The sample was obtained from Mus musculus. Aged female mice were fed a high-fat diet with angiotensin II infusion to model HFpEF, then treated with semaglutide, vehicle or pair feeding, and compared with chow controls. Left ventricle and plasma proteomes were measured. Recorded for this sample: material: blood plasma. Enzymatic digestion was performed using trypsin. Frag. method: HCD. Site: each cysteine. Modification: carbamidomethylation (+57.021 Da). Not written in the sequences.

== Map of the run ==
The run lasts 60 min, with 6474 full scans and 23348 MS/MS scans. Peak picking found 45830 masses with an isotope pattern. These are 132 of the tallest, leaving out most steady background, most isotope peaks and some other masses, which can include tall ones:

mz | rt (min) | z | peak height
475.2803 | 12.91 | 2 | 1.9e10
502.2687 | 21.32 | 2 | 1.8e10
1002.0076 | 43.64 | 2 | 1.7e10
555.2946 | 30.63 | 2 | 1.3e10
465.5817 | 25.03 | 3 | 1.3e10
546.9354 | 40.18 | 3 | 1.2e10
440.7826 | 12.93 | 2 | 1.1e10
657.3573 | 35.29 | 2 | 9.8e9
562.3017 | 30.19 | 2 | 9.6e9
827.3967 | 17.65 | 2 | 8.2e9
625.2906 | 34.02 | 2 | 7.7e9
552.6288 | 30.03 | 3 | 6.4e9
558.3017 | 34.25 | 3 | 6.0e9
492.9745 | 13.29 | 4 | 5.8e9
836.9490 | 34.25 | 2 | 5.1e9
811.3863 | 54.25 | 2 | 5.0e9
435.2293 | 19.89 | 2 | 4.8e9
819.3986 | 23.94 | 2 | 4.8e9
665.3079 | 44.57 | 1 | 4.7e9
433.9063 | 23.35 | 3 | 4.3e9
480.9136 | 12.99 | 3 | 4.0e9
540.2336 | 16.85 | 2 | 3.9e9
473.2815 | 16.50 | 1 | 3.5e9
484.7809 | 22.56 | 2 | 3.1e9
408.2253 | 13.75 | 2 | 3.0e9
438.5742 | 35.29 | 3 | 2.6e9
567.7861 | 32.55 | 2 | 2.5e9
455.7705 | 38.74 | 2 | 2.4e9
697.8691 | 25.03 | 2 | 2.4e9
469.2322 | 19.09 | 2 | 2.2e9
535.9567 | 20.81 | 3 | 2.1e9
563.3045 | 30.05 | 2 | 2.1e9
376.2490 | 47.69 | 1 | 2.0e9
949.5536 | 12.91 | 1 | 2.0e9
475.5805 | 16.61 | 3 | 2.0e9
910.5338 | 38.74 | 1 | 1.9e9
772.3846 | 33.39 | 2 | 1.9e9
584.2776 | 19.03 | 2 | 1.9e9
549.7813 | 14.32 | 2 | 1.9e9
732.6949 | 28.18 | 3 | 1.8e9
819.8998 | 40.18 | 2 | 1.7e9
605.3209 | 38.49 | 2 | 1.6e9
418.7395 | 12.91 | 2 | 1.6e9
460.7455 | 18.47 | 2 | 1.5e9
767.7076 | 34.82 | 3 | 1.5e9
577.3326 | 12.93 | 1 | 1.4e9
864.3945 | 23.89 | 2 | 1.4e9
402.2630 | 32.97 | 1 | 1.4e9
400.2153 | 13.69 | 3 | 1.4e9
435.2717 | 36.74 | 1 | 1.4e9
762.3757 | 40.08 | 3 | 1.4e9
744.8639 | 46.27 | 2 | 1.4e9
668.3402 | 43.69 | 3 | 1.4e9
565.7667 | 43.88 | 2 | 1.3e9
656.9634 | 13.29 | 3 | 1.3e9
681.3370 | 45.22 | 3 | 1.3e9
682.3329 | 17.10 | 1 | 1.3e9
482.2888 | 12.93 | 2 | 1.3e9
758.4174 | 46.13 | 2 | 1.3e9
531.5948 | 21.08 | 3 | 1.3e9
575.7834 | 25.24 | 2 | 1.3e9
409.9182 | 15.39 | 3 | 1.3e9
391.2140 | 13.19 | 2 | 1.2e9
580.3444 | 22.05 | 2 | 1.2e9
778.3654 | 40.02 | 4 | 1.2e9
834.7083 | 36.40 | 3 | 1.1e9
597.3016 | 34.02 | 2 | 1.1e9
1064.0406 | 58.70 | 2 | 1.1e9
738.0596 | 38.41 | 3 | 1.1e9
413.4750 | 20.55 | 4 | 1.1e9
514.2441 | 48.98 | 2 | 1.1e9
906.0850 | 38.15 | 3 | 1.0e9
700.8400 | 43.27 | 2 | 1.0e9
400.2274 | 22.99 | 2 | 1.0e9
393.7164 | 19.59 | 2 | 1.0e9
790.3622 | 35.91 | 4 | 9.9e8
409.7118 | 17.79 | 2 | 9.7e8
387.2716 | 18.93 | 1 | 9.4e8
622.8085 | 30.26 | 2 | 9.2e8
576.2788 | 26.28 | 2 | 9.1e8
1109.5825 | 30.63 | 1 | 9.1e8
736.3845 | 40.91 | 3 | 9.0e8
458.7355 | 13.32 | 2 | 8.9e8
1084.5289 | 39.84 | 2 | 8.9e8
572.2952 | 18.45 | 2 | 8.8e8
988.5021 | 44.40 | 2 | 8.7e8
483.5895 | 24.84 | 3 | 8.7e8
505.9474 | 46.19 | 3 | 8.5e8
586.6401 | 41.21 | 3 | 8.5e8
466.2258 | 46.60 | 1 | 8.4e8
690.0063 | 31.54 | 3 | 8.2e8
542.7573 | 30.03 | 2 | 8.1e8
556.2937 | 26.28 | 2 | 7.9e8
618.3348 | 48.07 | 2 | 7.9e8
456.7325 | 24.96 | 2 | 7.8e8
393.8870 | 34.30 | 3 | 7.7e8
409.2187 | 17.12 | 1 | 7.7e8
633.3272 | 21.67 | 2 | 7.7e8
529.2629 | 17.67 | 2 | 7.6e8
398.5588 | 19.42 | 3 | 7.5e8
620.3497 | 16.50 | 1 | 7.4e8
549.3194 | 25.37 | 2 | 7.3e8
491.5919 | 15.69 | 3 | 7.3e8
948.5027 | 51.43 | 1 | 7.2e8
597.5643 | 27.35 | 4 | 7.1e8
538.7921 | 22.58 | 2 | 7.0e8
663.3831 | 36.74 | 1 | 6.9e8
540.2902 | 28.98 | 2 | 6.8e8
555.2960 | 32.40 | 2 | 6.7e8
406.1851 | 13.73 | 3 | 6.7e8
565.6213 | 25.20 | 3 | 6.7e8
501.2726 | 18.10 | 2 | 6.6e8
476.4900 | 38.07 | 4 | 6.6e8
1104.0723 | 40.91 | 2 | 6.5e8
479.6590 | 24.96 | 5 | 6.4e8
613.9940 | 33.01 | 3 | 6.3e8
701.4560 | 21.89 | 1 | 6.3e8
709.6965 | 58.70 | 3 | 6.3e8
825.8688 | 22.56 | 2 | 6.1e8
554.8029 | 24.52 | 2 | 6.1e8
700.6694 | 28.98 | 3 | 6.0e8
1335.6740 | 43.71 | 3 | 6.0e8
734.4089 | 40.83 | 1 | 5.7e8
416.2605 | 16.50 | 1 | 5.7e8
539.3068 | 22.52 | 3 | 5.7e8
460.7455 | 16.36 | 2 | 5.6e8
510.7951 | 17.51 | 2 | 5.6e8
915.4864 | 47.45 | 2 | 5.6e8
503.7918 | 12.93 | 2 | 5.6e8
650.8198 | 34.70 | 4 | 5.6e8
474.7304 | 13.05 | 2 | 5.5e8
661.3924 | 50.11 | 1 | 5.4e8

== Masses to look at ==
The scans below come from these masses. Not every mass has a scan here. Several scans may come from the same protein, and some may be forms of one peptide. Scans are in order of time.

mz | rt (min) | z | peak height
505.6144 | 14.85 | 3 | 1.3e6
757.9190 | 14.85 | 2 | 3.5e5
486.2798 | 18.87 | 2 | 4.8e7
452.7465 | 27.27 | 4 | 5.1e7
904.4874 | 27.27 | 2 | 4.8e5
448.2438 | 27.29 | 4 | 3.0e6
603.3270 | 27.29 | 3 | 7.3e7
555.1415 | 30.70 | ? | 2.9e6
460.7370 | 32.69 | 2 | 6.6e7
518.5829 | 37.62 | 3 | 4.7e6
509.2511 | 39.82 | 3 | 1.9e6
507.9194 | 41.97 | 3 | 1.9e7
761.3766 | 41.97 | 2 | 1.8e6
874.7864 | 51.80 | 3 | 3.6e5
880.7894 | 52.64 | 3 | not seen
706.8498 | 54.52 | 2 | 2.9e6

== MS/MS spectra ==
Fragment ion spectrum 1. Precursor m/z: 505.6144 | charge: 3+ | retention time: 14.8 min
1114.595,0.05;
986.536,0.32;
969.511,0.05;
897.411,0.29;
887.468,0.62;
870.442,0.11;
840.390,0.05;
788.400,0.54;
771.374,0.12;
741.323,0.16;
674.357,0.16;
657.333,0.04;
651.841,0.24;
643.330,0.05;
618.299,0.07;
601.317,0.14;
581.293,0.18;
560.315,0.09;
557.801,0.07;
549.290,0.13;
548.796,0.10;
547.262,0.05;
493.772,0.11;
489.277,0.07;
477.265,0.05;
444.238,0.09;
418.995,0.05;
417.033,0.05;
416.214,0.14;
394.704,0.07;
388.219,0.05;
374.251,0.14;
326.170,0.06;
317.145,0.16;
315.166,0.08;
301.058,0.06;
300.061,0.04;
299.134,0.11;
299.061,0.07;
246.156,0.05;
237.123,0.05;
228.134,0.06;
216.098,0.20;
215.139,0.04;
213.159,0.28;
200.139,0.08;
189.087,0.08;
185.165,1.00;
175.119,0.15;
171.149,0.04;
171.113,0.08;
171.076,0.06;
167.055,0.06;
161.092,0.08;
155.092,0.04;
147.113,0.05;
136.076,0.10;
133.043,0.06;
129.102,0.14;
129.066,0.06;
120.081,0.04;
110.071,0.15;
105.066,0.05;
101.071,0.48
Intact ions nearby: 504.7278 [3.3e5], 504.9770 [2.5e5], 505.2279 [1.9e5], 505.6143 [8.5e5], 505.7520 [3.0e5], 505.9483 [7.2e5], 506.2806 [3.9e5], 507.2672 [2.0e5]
Matched peaks: Imm-Q = 101.07, int(TS-CO) = 161.09, int(TS-H2O) = 171.08, y1 = 175.12, a2 = 185.17, int(TS) = 189.09, int(KA) = 200.14, b2 = 213.16, int(IT) = 215.14, int(SQ) = 216.10, int(QV) = 228.13, y2 = 246.16, int(TSQ-H2O) = 299.13, int(SQV) = 315.17, int(TSQ) = 317.15, y3 = 374.25, y7^2 = 394.70, int(TSQV) = 416.21, y8^2 = 444.24, y4 = 489.28, y9^2 = 493.77, y10-H2O^2 = 548.80, y10-NH3^2 = 549.29, y10^2 = 557.80, y5 = 560.32, y11^2 = 601.32, y12-NH3^2 = 643.33, y12^2 = 651.84, y6-NH3 = 657.33, y6 = 674.36, y7-NH3 = 771.37, y7 = 788.40, y8-NH3 = 870.44, y8 = 887.47, y9-NH3 = 969.51, y9 = 986.54, y10 = 1114.60
Sequences that fit:
- VITSQVVNNADKAR, 0.99

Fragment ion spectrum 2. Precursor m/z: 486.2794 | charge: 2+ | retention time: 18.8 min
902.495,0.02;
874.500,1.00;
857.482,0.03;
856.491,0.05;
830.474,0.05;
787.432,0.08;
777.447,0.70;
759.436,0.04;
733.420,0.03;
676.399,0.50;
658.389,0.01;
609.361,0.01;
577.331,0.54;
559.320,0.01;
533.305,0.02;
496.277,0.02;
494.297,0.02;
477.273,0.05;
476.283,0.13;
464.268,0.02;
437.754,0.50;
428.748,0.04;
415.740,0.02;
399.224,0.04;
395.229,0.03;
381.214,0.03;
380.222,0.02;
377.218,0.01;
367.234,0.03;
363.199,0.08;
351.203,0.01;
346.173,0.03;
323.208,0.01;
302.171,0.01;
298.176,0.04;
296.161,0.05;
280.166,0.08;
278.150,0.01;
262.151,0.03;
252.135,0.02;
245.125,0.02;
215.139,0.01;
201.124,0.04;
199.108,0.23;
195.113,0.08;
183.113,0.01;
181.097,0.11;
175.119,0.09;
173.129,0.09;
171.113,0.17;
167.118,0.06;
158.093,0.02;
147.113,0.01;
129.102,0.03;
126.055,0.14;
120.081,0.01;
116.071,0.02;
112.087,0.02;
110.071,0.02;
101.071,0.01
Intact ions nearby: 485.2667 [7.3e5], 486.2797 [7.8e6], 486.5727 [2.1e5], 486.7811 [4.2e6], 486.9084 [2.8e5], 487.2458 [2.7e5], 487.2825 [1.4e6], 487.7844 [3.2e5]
Matched peaks: Imm-R-NH3 = 112.09, y1-NH3 = 158.09, a2 = 167.12, int(PT-CO) = 171.11, int(TV-CO) = 173.13, y1 = 175.12, int(PT-H2O) = 181.10, int(TV-H2O) = 183.11, b2 = 195.11, int(PT) = 199.11, int(TV) = 201.12, int(TI) = 215.14, y2-NH3 = 245.13, y2 = 262.15, b3-H2O = 278.15, y5-H2O^2 = 280.17, b3 = 296.16, int(PTV) = 298.18, int(TVT) = 302.17, y3-NH3 = 346.17, y3 = 363.20, a4 = 367.23, b4-H2O = 377.22, y7-H2O^2 = 380.22, b4 = 395.23, int(PTVT) = 399.22, y8-H2O^2 = 428.75, y8^2 = 437.75, y4 = 476.28, precursor-H2O^2 = 477.27, b5 = 496.28, y5-H2O = 559.32, y5 = 577.33, b6 = 609.36, y6-H2O = 658.39, y6 = 676.40, y7-H2O = 759.44, y7 = 777.45, y8-H2O = 856.49, y8 = 874.50
Sequences that fit:
- PPTVTITSR, 0.99

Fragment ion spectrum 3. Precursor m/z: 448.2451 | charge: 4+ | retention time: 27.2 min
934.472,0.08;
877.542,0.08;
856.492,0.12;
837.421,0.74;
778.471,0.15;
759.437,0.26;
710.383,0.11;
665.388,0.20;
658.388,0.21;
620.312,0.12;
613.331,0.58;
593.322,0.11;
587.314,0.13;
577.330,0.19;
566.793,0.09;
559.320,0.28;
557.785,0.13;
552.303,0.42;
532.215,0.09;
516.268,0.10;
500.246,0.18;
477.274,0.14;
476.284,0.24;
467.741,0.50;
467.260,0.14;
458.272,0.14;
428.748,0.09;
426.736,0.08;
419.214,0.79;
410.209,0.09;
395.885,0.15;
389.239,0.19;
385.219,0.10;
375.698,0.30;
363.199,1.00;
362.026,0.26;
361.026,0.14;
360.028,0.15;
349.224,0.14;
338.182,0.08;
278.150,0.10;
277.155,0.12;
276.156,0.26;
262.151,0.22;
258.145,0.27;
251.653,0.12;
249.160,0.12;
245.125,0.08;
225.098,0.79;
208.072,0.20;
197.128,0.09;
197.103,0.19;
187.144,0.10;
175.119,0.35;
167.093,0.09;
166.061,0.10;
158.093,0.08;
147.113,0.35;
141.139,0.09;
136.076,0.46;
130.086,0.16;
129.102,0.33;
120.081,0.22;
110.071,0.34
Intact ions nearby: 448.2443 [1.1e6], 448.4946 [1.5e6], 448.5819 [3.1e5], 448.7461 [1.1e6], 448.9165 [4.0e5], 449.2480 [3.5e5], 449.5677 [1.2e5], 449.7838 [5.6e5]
Relative to scan 2, the neutral mass is about 818.41 Da heavier. The peaks in common include scan 2's y1, y2, y3 and y4.
Matched peaks: Imm-H = 110.07, y1-NH3 = 158.09, y1 = 175.12, a2 = 197.10, int(T[-18.0106]I) = 197.13, b2 = 225.10, y2-NH3 = 245.13, y2 = 262.15, b3 = 338.18, y3 = 363.20, int(LDR) = 385.22, b7-H2O^2 = 410.21, b7^2 = 419.21, y8^2 = 428.75, y4-H2O = 458.27, b8^2 = 467.74, y4 = 476.28, y9^2 = 477.27, int(DRID) = 500.25, b9^2 = 516.27, b10-H2O^2 = 557.79, y5 = 559.32, b10^2 = 566.79, y6 = 658.39, y7 = 759.44, b7 = 837.42, y8 = 856.49, b8 = 934.47
Sequences that fit:
- SHLDRIDPPTVT[-18.0106]ITSR, 0.65
- SHLDRIDPPT[-18.0106]VTITSR, 0.15
The doubt is over which residue is modified.

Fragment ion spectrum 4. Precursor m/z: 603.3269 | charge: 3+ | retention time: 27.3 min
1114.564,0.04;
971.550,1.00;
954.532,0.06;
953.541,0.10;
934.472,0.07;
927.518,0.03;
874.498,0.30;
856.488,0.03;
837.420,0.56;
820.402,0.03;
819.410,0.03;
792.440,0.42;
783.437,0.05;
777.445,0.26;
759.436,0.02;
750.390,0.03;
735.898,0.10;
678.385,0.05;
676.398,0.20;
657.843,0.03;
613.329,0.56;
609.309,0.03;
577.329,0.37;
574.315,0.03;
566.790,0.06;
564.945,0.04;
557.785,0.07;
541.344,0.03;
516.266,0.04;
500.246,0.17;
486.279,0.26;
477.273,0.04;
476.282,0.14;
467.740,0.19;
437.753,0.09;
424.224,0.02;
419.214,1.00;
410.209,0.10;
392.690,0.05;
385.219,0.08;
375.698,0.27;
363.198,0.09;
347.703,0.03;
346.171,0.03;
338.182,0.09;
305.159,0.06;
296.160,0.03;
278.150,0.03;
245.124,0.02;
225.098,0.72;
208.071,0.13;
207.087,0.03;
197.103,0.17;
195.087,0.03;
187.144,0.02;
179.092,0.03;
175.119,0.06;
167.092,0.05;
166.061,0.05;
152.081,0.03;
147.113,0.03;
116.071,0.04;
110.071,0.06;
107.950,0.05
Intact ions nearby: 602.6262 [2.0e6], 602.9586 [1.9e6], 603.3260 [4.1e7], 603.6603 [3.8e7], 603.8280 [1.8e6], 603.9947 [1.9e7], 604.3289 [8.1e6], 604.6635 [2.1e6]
Against scan 2, this peptide measures about 836.41 Da heavier. Shared peaks include scan 2's y1, y3, y4, y5, y6, y7, y8 and y8^2.
Matched peaks: Imm-H = 110.07, y1 = 175.12, a2 = 197.10, b2-H2O = 207.09, b2 = 225.10, y2-NH3 = 245.12, int(PPT-H2O) = 278.15, int(PPT) = 296.16, b5^2 = 305.16, b3 = 338.18, y3-NH3 = 346.17, y3 = 363.20, int(LDR) = 385.22, b7-H2O^2 = 410.21, b7^2 = 419.21, y8^2 = 437.75, b8^2 = 467.74, y4 = 476.28, y9-H2O^2 = 477.27, y9^2 = 486.28, int(DRID) = 500.25, b9^2 = 516.27, b10-H2O^2 = 557.79, b10^2 = 566.79, y15^3 = 574.32, y5 = 577.33, b5 = 609.31, b12-H2O^2 = 657.84, y6 = 676.40, y12^2 = 678.39, y13^2 = 735.90, y7-H2O = 759.44, y7 = 777.45, y14-H2O^2 = 783.44, y14^2 = 792.44, b7-H2O = 819.41, b7 = 837.42, y8-H2O = 856.49, y8 = 874.50, b8 = 934.47, y9-H2O = 953.54, y9-NH3 = 954.53, y9 = 971.55, b10-H2O = 1114.56
Sequences that fit:
- SHLDRIDPPTVTITSR, 0.99

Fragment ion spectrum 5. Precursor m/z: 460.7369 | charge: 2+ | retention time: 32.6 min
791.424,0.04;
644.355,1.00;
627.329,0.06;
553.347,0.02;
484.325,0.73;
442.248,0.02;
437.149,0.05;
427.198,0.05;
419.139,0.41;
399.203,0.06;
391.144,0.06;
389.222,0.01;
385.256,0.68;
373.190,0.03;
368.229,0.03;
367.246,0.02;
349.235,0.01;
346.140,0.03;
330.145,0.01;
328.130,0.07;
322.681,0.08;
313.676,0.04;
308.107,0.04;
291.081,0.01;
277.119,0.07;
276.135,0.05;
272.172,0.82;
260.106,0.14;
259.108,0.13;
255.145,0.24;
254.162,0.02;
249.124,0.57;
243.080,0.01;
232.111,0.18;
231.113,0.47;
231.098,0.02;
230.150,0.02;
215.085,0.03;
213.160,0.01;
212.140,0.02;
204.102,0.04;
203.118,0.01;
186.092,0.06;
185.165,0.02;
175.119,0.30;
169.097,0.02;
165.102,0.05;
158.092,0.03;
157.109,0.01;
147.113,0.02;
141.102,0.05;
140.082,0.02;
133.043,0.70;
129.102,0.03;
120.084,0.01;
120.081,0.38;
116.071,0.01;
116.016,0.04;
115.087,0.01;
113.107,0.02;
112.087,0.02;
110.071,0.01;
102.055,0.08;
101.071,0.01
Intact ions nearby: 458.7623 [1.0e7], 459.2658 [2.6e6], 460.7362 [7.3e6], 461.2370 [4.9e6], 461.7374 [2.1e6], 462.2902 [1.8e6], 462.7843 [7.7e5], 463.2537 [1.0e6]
Matched peaks: a1 = 102.06, Imm-R-NH3 = 112.09, Imm-F = 120.08, Imm-C(cam) = 133.04, y1-H2O = 157.11, y1-NH3 = 158.09, y1 = 175.12, int(VI-CO) = 185.17, int(VI) = 213.16, int(CV-CO) = 232.11, a2 = 249.12, y2-H2O = 254.16, y2-NH3 = 255.15, b2-H2O = 259.11, int(CV) = 260.11, y2 = 272.17, b2 = 277.12, int(FC) = 308.11, y5^2 = 322.68, y3-H2O = 367.25, y3-NH3 = 368.23, int(CVI) = 373.19, y3 = 385.26, b3-H2O = 419.14, b3 = 437.15, y4 = 484.33, y5-NH3 = 627.33, y5 = 644.36, y6 = 791.42
Sequences that fit:
- EFCVIPR, 0.99

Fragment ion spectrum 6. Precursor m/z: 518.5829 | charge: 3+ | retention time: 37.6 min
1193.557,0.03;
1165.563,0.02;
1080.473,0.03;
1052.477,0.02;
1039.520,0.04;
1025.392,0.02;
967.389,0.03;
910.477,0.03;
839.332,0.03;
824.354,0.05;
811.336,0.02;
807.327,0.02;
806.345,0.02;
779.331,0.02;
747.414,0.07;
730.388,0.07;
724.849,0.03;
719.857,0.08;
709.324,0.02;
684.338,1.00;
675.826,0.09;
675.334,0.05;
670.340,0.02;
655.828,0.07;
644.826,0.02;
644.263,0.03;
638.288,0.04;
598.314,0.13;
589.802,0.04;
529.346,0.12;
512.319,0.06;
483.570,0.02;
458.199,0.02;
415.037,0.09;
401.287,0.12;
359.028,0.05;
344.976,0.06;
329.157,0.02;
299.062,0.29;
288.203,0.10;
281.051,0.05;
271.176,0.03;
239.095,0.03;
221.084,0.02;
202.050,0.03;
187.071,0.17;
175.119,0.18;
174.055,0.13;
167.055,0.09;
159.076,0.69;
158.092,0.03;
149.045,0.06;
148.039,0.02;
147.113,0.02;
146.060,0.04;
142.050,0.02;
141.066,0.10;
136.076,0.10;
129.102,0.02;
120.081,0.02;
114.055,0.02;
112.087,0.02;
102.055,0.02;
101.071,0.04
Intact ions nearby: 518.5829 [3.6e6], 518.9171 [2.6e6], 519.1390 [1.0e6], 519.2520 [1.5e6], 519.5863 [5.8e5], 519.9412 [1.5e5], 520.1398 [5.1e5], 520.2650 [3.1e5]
Matched peaks: Imm-Q = 101.07, Imm-E = 102.06, Imm-R-NH3 = 112.09, Imm-Y = 136.08, y1-NH3 = 158.09, a2 = 159.08, y1 = 175.12, b2 = 187.07, y2-NH3 = 271.18, y2 = 288.20, int(GDR) = 329.16, y3 = 401.29, int(GDRE) = 458.20, y4-NH3 = 512.32, y4 = 529.35, y8-NH3^2 = 589.80, y8^2 = 598.31, b6 = 644.26, y9^2 = 655.83, y10-H2O^2 = 675.33, y10-NH3^2 = 675.83, y10^2 = 684.34, y11^2 = 719.86, y5-NH3 = 730.39, y5 = 747.41, a7 = 779.33, b7 = 807.33, y6 = 910.48, b8 = 1025.39, y7 = 1039.52
Sequences that fit:
- DAGDREYW[+31.9898]QLLR, 0.90

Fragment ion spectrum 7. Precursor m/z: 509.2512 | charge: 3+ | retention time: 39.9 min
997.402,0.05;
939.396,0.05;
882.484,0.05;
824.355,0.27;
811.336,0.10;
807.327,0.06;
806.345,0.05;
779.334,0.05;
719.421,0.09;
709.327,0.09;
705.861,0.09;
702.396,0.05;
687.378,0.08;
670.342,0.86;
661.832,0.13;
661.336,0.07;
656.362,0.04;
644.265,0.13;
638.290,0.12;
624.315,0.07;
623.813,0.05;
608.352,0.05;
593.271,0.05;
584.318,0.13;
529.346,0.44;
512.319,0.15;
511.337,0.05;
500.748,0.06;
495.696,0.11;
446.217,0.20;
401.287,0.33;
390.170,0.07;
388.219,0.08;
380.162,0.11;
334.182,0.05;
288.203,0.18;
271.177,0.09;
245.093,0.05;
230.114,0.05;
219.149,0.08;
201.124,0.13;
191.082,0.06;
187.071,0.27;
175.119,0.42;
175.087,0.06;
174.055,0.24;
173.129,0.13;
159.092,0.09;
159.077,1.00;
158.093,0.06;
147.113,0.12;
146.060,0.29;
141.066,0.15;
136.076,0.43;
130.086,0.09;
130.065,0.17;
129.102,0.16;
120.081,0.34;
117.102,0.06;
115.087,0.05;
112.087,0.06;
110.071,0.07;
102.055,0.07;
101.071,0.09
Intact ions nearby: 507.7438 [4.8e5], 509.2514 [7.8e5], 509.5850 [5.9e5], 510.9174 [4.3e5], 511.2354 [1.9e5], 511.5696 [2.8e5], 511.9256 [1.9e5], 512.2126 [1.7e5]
Relative to scan 6, the neutral mass is about 28.00 Da lighter. Shared peaks include that scan's b2, b6, b7, y1, y2, y3 and y4. Moved by the same mass, divided by the ion's charge: that scan's b8 to 997.40, y5 to 719.42, y6 to 882.48, y8^2 to 584.32, y10^2 to 670.34.
Matched peaks: Imm-Q = 101.07, Imm-E = 102.06, Imm-R-NH3 = 112.09, Imm-Y = 136.08, y1-NH3 = 158.09, a2 = 159.08, Imm-W = 159.09, y1 = 175.12, b2 = 187.07, y2-NH3 = 271.18, y2 = 288.20, y3 = 401.29, y4-H2O = 511.34, y4-NH3 = 512.32, y4 = 529.35, y8^2 = 584.32, b6 = 644.27, y10-H2O^2 = 661.34, y10-NH3^2 = 661.83, y10^2 = 670.34, y5-NH3 = 702.40, y11^2 = 705.86, y5 = 719.42, a7 = 779.33, b7 = 807.33, y6 = 882.48, b8 = 997.40
Sequences that fit:
- DAGDREYW[+3.9949]QLLR, 0.90

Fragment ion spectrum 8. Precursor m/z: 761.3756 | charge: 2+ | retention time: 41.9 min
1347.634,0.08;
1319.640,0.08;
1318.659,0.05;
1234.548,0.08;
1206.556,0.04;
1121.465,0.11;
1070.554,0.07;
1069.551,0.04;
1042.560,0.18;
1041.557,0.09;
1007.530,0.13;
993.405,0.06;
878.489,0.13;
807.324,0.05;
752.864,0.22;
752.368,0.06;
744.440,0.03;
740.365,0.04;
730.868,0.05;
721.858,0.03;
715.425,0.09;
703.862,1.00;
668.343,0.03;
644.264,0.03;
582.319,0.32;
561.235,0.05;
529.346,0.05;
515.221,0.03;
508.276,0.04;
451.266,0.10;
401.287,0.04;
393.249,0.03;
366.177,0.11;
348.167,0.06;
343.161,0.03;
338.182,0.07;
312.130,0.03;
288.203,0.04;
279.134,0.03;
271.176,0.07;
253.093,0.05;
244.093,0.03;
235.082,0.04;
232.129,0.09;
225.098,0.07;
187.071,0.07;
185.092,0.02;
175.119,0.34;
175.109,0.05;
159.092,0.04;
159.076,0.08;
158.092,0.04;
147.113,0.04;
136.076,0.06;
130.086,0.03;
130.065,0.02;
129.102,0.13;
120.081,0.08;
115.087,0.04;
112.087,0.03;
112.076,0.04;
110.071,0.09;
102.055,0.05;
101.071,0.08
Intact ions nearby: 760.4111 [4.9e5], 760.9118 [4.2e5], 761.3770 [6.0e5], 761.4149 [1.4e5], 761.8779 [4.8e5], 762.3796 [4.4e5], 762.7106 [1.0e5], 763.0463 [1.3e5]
Against scan 7, this peptide measures about 4.00 Da lighter. Recurring here: scan 7's b2, b6, b7, y1, y2, y3 and y4. Moved by the same mass, divided by the ion's charge: that scan's b8 to 993.41, y5 to 715.43, y6 to 878.49, y8^2 to 582.32, y10^2 to 668.34.
Matched peaks: Imm-Q = 101.07, Imm-E = 102.06, Imm-R-NH3 = 112.09, Imm-Y = 136.08, y1-NH3 = 158.09, a2 = 159.08, Imm-W = 159.09, y1 = 175.12, b2 = 187.07, b3 = 244.09, y2-NH3 = 271.18, y2 = 288.20, y3 = 401.29, b5 = 515.22, y4 = 529.35, b9^2 = 561.24, y8^2 = 582.32, b6 = 644.26, y10^2 = 668.34, y11^2 = 703.86, y5 = 715.43, precursor-H2O^2 = 752.37, precursor-NH3^2 = 752.86, b7 = 807.32, y6 = 878.49, b8 = 993.41, y7 = 1007.53, b9 = 1121.47, a10 = 1206.56, b10 = 1234.55, y10-NH3 = 1318.66, a11 = 1319.64, b11 = 1347.63
Sequences that fit:
- DAGDREYWQLLR, 0.99

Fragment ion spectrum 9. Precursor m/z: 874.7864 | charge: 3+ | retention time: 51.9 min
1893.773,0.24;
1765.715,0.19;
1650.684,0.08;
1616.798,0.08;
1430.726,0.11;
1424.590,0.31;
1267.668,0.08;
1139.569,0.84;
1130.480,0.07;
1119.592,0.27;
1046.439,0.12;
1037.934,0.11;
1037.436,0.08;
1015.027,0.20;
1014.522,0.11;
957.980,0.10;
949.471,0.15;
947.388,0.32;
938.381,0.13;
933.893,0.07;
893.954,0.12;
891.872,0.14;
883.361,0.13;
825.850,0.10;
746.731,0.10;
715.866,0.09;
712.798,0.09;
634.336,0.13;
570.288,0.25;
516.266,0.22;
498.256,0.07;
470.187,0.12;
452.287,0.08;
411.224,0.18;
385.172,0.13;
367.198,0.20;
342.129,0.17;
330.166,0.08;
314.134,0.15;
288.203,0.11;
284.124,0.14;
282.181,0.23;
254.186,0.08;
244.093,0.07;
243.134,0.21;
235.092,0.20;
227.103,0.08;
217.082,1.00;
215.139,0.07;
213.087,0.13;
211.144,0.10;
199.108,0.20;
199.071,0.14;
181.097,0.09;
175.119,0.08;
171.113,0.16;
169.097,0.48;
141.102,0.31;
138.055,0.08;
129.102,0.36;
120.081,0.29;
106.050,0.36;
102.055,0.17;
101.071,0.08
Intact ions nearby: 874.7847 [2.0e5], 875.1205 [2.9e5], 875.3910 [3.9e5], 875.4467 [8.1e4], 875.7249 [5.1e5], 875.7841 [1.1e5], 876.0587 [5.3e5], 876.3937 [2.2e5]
Matched peaks: Imm-Q = 101.07, Imm-E = 102.06, a2 = 141.10, b2 = 169.10, y1 = 175.12, b3 = 284.12, y2 = 288.20, int(PDT) = 314.13, b4 = 385.17, int(PLLQ) = 452.29, y10^2 = 570.29, y11^2 = 634.34, y12^2 = 715.87, y16^2 = 893.95, y17-NH3^2 = 949.47, y17^2 = 957.98, y18^2 = 1014.52, y18^2 iso1 = 1015.03, y20^2 = 1119.59, y10 = 1139.57, y11 = 1267.67, y12 = 1430.73, y14 = 1616.80
Sequences that fit:
- APDTPLLQGIADYKPQD[-18.0106]GETIELR, 0.40
- APDTPLLQGIADYKPQDGET[-18.0106]IELR, 0.20
- APDTPLLQGIADYKPQDGETIE[-18.0106]LR, 0.15
- APDTPLLQGIADYKPQDGE[-18.0106]TIELR, 0.15
The doubt is over which residue is modified.

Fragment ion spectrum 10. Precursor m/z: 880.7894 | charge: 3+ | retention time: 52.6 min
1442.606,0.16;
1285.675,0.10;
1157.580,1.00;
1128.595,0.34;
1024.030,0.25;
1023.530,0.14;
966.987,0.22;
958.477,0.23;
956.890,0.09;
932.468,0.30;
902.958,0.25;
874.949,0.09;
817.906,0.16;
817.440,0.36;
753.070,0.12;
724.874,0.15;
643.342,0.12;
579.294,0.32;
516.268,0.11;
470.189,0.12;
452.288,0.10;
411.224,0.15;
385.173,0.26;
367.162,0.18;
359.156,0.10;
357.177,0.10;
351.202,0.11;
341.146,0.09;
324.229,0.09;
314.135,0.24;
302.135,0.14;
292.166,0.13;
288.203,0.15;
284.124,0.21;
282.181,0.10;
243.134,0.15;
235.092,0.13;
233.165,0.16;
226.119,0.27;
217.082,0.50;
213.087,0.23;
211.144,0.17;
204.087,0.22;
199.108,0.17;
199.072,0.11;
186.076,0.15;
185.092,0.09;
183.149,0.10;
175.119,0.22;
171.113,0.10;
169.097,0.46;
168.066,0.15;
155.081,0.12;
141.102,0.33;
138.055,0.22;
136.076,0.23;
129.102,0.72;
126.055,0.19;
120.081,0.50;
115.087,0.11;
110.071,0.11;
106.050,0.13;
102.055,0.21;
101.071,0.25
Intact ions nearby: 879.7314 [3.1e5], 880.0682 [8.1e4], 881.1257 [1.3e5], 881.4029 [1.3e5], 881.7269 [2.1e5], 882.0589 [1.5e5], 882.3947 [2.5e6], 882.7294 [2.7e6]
Matched peaks: Imm-Q = 101.07, Imm-E = 102.06, Imm-Y = 136.08, a2 = 141.10, b2 = 169.10, int(GI) = 171.11, y1 = 175.12, int(PL-CO) = 183.15, int(PD-CO) = 185.09, int(DT-H2O) = 199.07, int(TP) = 199.11, int(PL) = 211.14, int(PD) = 213.09, int(DT) = 217.08, int(PQ) = 226.12, int(IE) = 243.13, b3 = 284.12, y2 = 288.20, int(YK) = 292.17, int(PDT) = 314.14, int(PLL) = 324.23, int(PQD) = 341.15, a4 = 357.18, b4-H2O = 367.16, b4 = 385.17, int(PLLQ) = 452.29, y10^2 = 579.29, y11^2 = 643.34, y12^2 = 724.87, y7 = 817.44, y14^2 = 817.91, y16^2 = 902.96, y8 = 932.47, y17-NH3^2 = 958.48, y17^2 = 966.99, y18^2 = 1023.53, y18^2 iso1 = 1024.03, y20^2 = 1128.60, y10 = 1157.58, y11 = 1285.68
Sequences that fit:
- APDTPLLQGIADYKPQDGETIELR, 0.99

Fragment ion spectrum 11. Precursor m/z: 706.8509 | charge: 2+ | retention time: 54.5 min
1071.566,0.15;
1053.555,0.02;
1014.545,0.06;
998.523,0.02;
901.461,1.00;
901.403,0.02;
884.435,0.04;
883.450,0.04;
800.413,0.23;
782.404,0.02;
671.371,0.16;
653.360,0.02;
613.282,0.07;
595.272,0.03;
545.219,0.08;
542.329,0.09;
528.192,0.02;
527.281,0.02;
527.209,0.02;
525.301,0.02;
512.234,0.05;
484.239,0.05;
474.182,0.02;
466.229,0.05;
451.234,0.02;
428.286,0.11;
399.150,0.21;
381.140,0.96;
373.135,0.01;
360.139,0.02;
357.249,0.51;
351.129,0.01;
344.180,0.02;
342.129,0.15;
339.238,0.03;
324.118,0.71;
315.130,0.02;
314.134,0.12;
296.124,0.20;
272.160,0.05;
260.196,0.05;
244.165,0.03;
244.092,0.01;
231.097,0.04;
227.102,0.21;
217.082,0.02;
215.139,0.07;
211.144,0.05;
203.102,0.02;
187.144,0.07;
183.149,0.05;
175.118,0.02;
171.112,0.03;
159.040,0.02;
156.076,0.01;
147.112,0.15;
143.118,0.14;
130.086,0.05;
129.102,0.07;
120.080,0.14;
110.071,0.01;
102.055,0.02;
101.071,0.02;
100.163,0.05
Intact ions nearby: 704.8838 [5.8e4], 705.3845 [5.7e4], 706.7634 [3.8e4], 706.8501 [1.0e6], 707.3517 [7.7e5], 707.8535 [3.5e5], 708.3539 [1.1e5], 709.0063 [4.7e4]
Matched peaks: nothing assigned
Sequences that fit: unassigned

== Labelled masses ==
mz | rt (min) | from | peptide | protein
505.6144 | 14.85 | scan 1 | VITSQVVNNADKAR | Itih1
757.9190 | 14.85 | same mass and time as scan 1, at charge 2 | VITSQVVNNADKAR | Itih1
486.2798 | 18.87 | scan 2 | PPTVTITSR | Azgp1
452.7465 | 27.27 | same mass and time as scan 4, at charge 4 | SHLDRIDPPTVTITSR | Azgp1
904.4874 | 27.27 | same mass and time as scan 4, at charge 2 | SHLDRIDPPTVTITSR | Azgp1
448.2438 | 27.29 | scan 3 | SHLDRIDPPTVT[-18.0106]ITSR (site uncertain) | Azgp1
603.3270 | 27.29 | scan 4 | SHLDRIDPPTVTITSR | Azgp1
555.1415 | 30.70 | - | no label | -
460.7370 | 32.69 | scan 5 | EFCVIPR | Tcn2
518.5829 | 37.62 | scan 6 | DAGDREYW[+31.9898]QLLR | Tcn2
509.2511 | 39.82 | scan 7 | DAGDREYW[+3.9949]QLLR | Tcn2
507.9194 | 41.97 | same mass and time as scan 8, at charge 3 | DAGDREYWQLLR | Tcn2
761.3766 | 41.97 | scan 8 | DAGDREYWQLLR | Tcn2
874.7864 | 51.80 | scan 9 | APDTPLLQGIADYKPQD[-18.0106]GETIELR (site uncertain) | Tcn2
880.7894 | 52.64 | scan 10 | APDTPLLQGIADYKPQDGETIELR | Tcn2
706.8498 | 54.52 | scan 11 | no label | -

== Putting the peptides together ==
- Scans 2, 3 and 4: 2 peptides of Zinc-alpha-2-glycoprotein (Azgp1, Q64726). These scans cover residues 194-209 of its 307 residues.
- Scans 5, 6, 7, 8, 9 and 10: 3 peptides of Transcobalamin-2 (Tcn2, O88968). These scans cover residues 19-25 and 391-426 of its 430 residues.